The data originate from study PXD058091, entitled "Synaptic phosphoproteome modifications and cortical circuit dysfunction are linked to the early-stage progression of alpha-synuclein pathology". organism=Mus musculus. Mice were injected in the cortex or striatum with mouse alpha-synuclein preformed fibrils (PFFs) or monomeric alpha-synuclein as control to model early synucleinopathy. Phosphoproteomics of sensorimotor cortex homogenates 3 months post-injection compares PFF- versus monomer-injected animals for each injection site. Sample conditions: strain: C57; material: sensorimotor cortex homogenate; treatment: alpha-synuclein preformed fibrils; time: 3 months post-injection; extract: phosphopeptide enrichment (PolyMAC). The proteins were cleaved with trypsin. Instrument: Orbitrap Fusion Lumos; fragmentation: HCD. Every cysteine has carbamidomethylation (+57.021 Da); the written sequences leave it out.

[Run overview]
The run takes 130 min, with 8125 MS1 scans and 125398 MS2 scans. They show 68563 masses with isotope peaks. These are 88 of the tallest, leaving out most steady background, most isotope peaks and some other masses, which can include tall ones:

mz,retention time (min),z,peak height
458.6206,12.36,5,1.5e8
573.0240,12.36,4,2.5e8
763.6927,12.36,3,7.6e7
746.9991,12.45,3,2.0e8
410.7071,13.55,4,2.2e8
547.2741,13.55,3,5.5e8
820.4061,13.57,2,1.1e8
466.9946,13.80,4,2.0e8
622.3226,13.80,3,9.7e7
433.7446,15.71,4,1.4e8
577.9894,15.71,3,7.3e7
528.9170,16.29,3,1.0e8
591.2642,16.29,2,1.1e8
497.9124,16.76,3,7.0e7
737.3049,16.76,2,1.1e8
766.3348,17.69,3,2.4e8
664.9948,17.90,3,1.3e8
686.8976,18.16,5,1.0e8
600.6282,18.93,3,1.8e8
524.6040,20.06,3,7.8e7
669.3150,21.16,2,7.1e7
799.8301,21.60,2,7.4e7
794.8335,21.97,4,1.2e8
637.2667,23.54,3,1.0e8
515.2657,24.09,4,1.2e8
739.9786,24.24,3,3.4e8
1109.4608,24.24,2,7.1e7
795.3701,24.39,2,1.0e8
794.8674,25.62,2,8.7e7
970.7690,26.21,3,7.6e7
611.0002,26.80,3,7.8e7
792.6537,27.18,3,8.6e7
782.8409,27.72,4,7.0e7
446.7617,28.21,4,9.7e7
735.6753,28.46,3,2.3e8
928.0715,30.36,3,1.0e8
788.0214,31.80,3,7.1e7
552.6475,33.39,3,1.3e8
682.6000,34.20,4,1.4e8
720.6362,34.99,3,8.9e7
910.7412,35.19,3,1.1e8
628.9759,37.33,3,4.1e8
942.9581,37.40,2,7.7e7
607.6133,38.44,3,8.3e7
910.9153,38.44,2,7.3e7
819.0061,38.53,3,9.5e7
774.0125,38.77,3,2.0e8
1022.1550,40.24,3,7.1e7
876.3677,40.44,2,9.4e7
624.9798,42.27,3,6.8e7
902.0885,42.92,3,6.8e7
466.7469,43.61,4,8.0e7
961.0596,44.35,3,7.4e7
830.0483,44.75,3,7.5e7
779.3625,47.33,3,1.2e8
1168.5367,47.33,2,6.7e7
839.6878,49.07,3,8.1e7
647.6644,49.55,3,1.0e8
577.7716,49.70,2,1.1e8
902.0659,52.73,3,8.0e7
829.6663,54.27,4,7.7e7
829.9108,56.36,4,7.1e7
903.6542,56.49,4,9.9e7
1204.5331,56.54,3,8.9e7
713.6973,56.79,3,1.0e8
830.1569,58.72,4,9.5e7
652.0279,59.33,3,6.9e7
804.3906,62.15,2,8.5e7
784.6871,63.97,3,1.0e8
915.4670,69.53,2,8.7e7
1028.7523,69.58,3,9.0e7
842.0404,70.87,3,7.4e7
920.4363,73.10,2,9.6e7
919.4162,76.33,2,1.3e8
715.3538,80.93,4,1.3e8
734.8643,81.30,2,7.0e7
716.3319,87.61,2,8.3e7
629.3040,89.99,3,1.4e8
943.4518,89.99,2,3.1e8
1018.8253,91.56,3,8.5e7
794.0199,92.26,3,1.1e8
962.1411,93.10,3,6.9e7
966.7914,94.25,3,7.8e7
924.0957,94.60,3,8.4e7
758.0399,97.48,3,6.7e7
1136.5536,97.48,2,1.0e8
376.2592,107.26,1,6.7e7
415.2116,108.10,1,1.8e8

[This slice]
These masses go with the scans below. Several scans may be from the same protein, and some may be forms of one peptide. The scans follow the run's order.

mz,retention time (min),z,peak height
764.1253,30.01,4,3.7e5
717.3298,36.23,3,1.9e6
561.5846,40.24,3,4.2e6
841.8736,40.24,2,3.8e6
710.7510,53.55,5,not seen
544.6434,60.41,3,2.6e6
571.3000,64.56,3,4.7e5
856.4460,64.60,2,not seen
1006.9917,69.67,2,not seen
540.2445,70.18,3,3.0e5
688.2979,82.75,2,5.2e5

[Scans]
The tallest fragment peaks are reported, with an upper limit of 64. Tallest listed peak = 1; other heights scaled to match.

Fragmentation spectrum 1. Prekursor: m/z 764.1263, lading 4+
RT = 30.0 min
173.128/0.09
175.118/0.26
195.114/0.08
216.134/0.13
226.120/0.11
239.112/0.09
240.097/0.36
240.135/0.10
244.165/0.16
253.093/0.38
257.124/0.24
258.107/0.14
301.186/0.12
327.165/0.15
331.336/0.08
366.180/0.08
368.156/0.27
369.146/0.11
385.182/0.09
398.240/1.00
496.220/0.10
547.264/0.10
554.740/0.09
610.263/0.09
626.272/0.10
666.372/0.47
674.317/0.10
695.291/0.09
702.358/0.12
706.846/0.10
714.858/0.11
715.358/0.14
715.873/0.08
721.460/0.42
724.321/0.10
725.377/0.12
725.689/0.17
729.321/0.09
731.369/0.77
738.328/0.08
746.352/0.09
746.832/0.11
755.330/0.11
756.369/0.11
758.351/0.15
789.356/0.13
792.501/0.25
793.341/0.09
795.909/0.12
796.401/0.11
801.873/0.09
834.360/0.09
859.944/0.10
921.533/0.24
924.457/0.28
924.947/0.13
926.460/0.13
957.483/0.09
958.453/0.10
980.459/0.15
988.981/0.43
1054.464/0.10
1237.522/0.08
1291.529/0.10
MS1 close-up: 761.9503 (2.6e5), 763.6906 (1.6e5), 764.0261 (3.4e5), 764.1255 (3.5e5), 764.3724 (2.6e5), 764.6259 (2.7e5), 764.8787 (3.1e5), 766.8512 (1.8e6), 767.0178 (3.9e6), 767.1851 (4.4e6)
Possible identities:
  DHGGGGGGKEQQQQQQQQQQEAPLIPGPK (0.90)
Protein: PR domain zinc finger protein 8 (Prdm8, Q8BZ97)
Identified fragments: 398.240 y4, 721.460 y7, 253.093 b2, 792.501 y8, 921.533 y9, 244.165 y2, 301.186 y3, 746.832 b15^2+, 626.272 b18^3+, 610.263 b13-NH3^2+, 554.740 b12^2+, 834.360 b10-H2O, 385.182 internal QQQ, 738.328 b15-NH3^2+

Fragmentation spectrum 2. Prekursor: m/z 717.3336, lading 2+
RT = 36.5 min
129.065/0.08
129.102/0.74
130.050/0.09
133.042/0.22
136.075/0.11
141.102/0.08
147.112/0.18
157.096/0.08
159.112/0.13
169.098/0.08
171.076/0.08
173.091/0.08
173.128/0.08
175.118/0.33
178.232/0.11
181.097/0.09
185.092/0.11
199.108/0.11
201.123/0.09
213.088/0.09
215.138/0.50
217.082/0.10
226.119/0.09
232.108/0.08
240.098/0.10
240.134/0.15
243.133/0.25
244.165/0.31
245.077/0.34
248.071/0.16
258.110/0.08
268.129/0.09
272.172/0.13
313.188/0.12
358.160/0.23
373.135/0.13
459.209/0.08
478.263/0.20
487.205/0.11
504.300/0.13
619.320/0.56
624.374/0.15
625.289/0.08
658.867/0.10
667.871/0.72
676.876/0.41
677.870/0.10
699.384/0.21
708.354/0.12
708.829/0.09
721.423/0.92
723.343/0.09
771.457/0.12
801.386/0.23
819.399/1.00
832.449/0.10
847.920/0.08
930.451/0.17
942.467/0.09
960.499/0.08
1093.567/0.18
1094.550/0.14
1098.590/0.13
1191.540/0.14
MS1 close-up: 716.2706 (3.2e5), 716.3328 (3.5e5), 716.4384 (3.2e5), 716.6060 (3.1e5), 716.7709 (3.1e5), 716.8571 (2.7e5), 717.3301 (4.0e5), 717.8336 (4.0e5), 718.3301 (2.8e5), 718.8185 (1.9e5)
Possible identities:
  LEDEQPPTLS(ph)PK (0.95)
Protein: Calcium-activated potassium channel subunit alpha-1 (Kcnma1, Q08460)
Identified fragments: 819.399 y7, 721.423 y7-H3PO4, 129.102 y1-H2O, 215.138 a2, 244.165 y2, 243.133 b2, 801.386 y7-H2O, 358.160 b3, 147.112 y1, 624.374 y6-H3PO4, 373.135 internal DEQ, 313.188 y3-H3PO4, 487.205 b4, 459.209 a4, 625.289 y5

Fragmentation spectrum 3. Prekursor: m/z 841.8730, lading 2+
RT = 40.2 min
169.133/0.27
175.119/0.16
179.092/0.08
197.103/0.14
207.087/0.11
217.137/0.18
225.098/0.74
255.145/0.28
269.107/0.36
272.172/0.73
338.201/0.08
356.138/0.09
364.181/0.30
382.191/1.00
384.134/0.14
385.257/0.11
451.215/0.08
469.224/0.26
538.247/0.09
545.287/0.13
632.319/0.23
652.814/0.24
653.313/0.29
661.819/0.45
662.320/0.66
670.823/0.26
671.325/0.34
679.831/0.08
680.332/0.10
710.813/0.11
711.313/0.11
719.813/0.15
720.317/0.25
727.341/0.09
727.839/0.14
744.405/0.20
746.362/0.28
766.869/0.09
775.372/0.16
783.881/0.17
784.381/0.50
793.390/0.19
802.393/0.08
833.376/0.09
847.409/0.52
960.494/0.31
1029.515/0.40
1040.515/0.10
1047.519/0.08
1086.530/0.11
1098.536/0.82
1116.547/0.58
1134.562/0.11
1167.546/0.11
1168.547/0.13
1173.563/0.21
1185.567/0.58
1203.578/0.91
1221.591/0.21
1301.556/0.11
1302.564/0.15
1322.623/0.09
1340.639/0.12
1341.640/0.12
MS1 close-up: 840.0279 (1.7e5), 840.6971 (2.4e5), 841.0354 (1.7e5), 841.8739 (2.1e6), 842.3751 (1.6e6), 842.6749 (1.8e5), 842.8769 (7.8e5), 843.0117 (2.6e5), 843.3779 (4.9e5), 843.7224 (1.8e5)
Possible identities:
  LMHSSS(ph)LTNSCIPR (0.55)
  LMHSS(ph)SLTNSCIPR (0.45)
Too few site-determining ions to place the modification firmly.
Protein: Phosphodiesterase (Pde4d, E9PVU7)
Identified fragments (first sequence): 382.191 b3, 1203.578 y11-H3PO4, 225.098 internal HS, 272.172 y2, 1116.547 y10-H3PO4, 847.409 y7, 1029.515 y9-H3PO4, 269.107 internal MH, 671.325 y12-H3PO4^2+ isotope, 960.494 y8, 364.181 b3-H2O, 746.362 y6, 255.145 y2-NH3, 670.823 y12-H3PO4^2+, 469.224 b4, 720.317 y12^2+ isotope, 632.319 y5, 217.137 a2, 175.119 y1, 719.813 y12^2+, 1302.564 y11 isotope, 197.103 internal HS-CO, 545.287 y4, 1341.640 y12-H3PO4 isotope, 1340.639 y12-H3PO4, 207.087 internal HS-H2O, 711.313 y12-H2O^2+ isotope, 1301.556 y11, 710.813 y12-H2O^2+, 385.257 y3, 356.138 internal MHS, 538.247 b5-H2O, 451.215 b4-H2O

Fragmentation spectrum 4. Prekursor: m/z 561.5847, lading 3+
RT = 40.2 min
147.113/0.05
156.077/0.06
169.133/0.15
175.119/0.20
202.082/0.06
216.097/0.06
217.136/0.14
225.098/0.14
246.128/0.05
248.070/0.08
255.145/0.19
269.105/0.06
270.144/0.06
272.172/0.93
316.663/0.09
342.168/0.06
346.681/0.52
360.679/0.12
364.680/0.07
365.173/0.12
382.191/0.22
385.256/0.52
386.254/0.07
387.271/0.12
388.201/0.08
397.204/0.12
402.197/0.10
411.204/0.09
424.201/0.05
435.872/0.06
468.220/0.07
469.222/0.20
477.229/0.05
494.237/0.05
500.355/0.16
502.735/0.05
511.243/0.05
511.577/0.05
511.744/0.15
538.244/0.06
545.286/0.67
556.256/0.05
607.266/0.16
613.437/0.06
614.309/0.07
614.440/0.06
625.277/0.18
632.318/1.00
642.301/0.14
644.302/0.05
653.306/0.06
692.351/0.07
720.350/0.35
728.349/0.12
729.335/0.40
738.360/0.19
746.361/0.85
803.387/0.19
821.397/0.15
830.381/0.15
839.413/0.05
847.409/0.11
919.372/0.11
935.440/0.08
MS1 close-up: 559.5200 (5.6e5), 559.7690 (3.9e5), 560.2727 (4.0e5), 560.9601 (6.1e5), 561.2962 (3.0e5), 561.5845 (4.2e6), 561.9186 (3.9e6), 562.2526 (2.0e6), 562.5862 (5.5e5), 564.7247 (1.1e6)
Possible identities:
  LMHSSS(ph)LTNSCIPR (0.85)
  LMHSS(ph)SLTNSCIPR (0.15)
Too few site-determining ions to place the modification firmly.
Protein: Phosphodiesterase (Pde4d, E9PVU7)
Identified fragments (first sequence): 632.318 y5, 272.172 y2, 746.361 y6, 545.286 y4, 385.256 y3, 729.335 y6-NH3, 382.191 b3, 469.222 b4, 175.119 y1, 255.145 y2-NH3, 738.360 b7-H3PO4, 625.277 b6-H3PO4, 830.381 y7-NH3, 217.136 a2, 225.098 internal HS, 728.349 y6-H2O, 365.173 y6-NH3^2+, 919.372 b8-H2O, 847.409 y7, 316.663 y5^2+, 248.070 internal SC, 364.680 y6-H2O^2+, 614.309 y5-H2O, 202.082 internal NS, 216.097 internal TN, 269.105 internal MH, 538.244 b5-H2O, 839.413 b8-H3PO4, 477.229 b9-H3PO4^2+, 556.256 b5

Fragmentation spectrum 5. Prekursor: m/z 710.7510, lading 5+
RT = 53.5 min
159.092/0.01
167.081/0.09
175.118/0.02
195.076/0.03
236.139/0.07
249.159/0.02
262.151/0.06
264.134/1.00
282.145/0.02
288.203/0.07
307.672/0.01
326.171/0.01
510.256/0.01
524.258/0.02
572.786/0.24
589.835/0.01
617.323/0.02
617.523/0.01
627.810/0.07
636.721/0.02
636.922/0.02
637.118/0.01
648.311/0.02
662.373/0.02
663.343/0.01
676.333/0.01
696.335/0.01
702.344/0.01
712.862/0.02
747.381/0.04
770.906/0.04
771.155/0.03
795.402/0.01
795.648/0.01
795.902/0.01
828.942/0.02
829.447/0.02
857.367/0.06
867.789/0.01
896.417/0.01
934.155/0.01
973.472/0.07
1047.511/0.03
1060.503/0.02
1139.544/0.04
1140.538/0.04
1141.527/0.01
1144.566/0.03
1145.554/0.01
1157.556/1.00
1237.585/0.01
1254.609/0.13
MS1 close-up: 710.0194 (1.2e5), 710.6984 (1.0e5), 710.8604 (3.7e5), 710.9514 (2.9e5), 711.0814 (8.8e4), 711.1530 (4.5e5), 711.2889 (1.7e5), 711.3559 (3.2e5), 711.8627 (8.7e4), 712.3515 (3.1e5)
Possible identities:
  WGQPPSPTPVPRPPDADPNTPS(ph)PKPLEGRPER (0.35)
  WGQPPSPTPVPRPPDADPNT(ph)PSPKPLEGRPER (0.20)
Too few site-determining ions to place the modification firmly.
Protein: Chromodomain-helicase-DNA-binding protein 4 (Chd4, Q6PDQ2), if the peptide is right
Identified fragments (first sequence): 1144.566 b11, 1047.511 b10, 175.118 y1, 829.447 y15-H3PO4^2+ isotope, 828.942 y15-H3PO4^2+, 712.862 y12-H2O^2+, 307.672 y5^2+, 589.835 y10^2+, 159.092 Imm-W

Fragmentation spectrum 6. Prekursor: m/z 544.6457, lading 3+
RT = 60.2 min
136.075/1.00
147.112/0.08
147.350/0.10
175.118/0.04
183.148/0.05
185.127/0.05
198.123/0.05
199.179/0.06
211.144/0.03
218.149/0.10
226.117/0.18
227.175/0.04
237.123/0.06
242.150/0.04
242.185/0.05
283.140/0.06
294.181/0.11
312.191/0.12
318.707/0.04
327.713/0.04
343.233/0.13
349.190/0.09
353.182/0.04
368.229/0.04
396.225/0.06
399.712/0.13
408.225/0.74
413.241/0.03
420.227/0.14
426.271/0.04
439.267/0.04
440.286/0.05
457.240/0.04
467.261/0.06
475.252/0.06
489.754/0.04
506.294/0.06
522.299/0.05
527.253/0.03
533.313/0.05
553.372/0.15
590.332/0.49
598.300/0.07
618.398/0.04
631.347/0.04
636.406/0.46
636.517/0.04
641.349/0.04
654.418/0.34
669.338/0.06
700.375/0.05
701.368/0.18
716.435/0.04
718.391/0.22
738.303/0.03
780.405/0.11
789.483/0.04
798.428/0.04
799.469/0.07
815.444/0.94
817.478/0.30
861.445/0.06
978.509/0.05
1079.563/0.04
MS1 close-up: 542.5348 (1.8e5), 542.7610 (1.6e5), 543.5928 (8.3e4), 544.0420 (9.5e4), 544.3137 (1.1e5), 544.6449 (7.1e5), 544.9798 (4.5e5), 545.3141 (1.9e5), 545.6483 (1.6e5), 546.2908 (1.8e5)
Possible identities:
  KLTPITYPQGLAMAK (0.99)
Protein: Ras-related C3 botulinum toxin substrate 1 (Rac1, P63001)
Identified fragments: 136.075 Imm-Y, 815.444 y8, 408.225 y8^2+, 590.332 y6, 636.406 b6-H2O, 654.418 b6, 817.478 b7, 718.391 y7, 701.368 y7-NH3, 226.117 internal PQ, 553.372 b5, 420.227 y4, 343.233 b3, 399.712 y8-NH3^2+, 312.191 internal LTP, 294.181 internal LTP-H2O, 218.149 y2, 349.190 y3, 147.112 y1, 799.469 b7-H2O, 598.300 internal PQGLAM, 467.261 internal PQGLA, 396.225 internal PQGL, 475.252 internal PITY, 283.140 internal PQG, 440.286 b4, 185.127 internal LA, 978.509 y9, 183.148 internal PI-CO, 242.185 b2, 198.123 internal PQ-CO, 533.313 y5, 242.150 internal GLA, 789.483 a7, 318.707 b6-H2O^2+, 798.428 y8-NH3, 327.713 b6^2+, 489.754 y9^2+, 1079.563 y10, 413.241 internal TPIT, 211.144 internal PI

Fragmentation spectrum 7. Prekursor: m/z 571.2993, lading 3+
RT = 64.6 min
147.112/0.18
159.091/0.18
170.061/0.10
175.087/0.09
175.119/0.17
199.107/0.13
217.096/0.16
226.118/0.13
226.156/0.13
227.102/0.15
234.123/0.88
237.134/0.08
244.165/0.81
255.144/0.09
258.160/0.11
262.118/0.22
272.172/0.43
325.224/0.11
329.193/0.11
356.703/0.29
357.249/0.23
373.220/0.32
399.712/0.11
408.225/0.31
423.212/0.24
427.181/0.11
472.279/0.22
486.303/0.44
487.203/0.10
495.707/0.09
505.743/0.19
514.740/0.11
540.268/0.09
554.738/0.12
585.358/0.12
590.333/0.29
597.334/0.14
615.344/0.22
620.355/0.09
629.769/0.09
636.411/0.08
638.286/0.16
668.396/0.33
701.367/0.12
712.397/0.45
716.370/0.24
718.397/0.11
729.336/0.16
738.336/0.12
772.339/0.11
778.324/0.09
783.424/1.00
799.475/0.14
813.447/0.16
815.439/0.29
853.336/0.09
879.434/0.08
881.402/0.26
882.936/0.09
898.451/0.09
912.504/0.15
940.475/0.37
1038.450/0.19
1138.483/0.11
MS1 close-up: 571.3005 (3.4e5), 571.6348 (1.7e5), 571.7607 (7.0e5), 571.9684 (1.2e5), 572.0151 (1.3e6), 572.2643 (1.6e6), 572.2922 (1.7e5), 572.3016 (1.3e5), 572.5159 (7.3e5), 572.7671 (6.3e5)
Against scan 6, this peptide measures about 79.96 Da heavier. Recurring here: that scan's y1, y6, y7, y8 and y8^2+.
Possible identities:
  KLT(ph)PITYPQGLAMAK (0.85)
Protein: Ras-related C3 botulinum toxin substrate 1 (Rac1, P63001)
Identified fragments: 408.225 y8^2+, 590.333 y6, 815.439 y8, 716.370 b6-H2O, 147.112 y1, 799.475 b7-H3PO4, 701.367 y7-NH3, 325.224 b3-H3PO4, 718.397 y7, 399.712 y8-NH3^2+, 879.434 b7-H2O, 636.411 b6-H3PO4

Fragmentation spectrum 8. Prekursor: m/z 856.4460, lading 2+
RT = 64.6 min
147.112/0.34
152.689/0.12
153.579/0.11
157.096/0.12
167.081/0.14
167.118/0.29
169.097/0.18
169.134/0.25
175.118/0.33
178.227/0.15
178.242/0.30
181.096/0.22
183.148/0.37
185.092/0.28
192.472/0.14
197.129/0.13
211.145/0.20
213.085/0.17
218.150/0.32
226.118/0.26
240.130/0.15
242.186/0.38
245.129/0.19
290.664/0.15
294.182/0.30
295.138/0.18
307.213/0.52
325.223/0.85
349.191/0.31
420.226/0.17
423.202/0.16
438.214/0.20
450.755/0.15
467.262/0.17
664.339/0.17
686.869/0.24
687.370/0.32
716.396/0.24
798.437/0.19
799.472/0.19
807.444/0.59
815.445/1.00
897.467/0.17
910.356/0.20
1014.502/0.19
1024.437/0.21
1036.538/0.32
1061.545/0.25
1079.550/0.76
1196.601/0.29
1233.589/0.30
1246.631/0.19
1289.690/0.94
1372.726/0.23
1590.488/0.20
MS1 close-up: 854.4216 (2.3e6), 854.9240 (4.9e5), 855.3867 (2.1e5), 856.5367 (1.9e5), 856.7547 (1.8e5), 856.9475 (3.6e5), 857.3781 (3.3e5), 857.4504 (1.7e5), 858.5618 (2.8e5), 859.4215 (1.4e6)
Relative to scan 6, the neutral mass is about 79.96 Da heavier. Recurring here: that scan's b2, y1, y2, y3, y4, y8 and y10. Shifted by that mass: scan 6's b3 to 423.202.
Possible identities:
  KLT(ph)PITYPQGLAMAK (0.98)
Protein: Ras-related C3 botulinum toxin substrate 1 (Rac1, P63001)
Identified fragments: 815.445 y8, 1289.690 y12, 325.223 b3-H3PO4, 1079.550 y10, 242.186 b2, 183.148 internal PI-CO, 147.112 y1, 218.150 y2, 687.370 y13-H3PO4^2+ isotope, 349.191 y3, 226.118 internal PQ, 1061.545 y10-H2O, 686.869 y13-H3PO4^2+, 1372.726 y13-H3PO4, 211.145 internal PI, 799.472 b7-H3PO4, 420.226 y4, 467.262 internal PQGLA, 423.202 b3

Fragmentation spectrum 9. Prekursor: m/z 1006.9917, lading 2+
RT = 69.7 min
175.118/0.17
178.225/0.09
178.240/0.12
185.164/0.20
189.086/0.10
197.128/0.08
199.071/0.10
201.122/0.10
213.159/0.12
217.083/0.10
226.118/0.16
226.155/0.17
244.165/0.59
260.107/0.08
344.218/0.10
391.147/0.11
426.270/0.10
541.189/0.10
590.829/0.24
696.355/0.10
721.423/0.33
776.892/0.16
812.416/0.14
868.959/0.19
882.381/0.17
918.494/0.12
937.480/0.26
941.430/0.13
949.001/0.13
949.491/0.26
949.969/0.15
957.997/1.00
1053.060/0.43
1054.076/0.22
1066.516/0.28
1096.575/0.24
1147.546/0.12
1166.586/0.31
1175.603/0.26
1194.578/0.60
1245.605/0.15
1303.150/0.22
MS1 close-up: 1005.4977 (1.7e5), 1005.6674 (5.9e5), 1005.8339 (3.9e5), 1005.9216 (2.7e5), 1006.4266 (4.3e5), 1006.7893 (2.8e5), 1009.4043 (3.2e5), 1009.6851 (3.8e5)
Possible identities:
  RLIYFEDEQPPTLS(ph)PK (0.85)
Protein: a variant or close relative of Calcium-activated potassium channel subunit alpha-1 (Kcnma1, Q08460)
Identified fragments: 957.997 p-H3PO4^2+, 1194.578 b9, 244.165 y2, 721.423 y7-H3PO4, 1166.586 a9, 1066.516 b8, 937.480 b7, 226.155 y2-H2O, 426.270 y4-H3PO4

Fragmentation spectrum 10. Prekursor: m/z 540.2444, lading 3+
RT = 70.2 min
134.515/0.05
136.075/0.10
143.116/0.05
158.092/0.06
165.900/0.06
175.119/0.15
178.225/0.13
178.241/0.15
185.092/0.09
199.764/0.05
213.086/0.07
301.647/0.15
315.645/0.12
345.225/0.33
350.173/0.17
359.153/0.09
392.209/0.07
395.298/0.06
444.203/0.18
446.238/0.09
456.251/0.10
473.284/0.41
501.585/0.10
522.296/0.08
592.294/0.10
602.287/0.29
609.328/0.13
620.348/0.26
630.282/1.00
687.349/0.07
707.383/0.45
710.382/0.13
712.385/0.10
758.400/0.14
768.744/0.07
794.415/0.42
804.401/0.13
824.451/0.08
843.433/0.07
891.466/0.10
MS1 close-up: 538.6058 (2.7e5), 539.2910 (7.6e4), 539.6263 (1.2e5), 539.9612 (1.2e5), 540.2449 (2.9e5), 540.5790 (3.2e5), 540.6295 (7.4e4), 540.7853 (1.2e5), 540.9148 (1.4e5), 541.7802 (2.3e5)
Possible identities:
  S(ph)RMSWPSSFQGLR (0.55)
  SRMS(ph)WPSSFQGLR (0.45)
Too few site-determining ions to place the modification firmly.
Protein: Phosphodiesterase (Pde4d, E9PVU7)
Identified fragments (first sequence): 630.282 b5-H3PO4, 707.383 y6, 794.415 y7, 473.284 y4, 345.225 y3, 620.348 y5, 444.203 b4-H3PO4, 175.119 y1, 315.645 b5-H3PO4^2+, 456.251 y4-NH3, 891.466 y8, 185.092 internal PS, 446.238 y8^2+, 158.092 y1-NH3

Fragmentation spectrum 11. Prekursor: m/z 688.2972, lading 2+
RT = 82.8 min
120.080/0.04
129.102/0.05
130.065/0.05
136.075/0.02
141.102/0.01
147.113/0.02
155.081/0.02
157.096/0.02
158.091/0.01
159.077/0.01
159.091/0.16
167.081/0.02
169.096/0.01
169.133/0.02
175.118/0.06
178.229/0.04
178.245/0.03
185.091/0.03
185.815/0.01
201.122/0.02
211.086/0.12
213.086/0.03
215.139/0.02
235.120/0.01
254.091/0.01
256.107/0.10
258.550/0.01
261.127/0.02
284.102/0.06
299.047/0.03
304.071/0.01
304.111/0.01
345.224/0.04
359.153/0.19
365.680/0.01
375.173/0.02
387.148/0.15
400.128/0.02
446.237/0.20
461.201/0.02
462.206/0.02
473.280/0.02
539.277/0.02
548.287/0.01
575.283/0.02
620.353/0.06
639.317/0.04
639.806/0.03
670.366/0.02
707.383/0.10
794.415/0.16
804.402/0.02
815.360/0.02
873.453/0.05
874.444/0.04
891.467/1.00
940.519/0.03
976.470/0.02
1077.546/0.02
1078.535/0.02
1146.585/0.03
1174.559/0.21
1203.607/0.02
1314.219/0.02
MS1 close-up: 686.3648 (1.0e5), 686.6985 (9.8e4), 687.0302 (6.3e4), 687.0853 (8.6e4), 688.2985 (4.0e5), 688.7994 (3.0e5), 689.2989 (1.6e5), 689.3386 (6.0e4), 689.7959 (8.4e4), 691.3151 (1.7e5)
Possible identities:
  MS(ph)WPSSFQGLR (0.99)
Protein: Phosphodiesterase (Pde4d, E9PVU7)
Identified fragments: 891.467 y8, 446.237 y8^2+, 159.091 Imm-W, 794.415 y7, 387.148 b3-H3PO4, 707.383 y6, 620.353 y5, 175.118 y1, 873.453 y8-H2O, 874.444 y8-NH3, 120.080 Imm-F, 345.224 y3, 185.091 internal PS, 299.047 b2, 1077.546 y9, 539.277 y9^2+, 473.280 y4, 167.081 internal PS-H2O, 157.096 internal PS-CO, 158.091 y1-NH3

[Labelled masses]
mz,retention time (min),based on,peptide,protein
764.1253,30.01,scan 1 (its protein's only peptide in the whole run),DHGGGGGGKEQQQQQQQQQQEAPLIPGPK,Prdm8 (rests on one peptide)
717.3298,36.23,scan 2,LEDEQPPTLS(ph)PK,Kcnma1
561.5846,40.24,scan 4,LMHSSS(ph)LTNSCIPR (site uncertain),Pde4d
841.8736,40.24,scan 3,LMHSSS(ph)LTNSCIPR (site uncertain),Pde4d
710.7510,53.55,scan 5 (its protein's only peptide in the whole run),WGQPPSPTPVPRPPDADPNTPS(ph)PKPLEGRPER (only a guess),"Chd4, if the peptide is right (rests on one peptide)"
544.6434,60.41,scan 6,KLTPITYPQGLAMAK,Rac1
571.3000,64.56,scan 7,KLT(ph)PITYPQGLAMAK,Rac1
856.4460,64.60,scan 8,KLT(ph)PITYPQGLAMAK,Rac1
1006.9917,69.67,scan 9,RLIYFEDEQPPTLS(ph)PK,a variant or close relative of Kcnma1
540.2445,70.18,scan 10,S(ph)RMSWPSSFQGLR (site uncertain),Pde4d
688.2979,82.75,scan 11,MS(ph)WPSSFQGLR,Pde4d

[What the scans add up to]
- Scans 2 and 9: 2 peptides of Calcium-activated potassium channel subunit alpha-1 (Kcnma1, Q08460) or of its close relatives.
- Scans 3, 4, 10 and 11: 3 peptides of Phosphodiesterase (Pde4d, E9PVU7). These scans cover residues 134-146 and 365-378 of its 803 residues.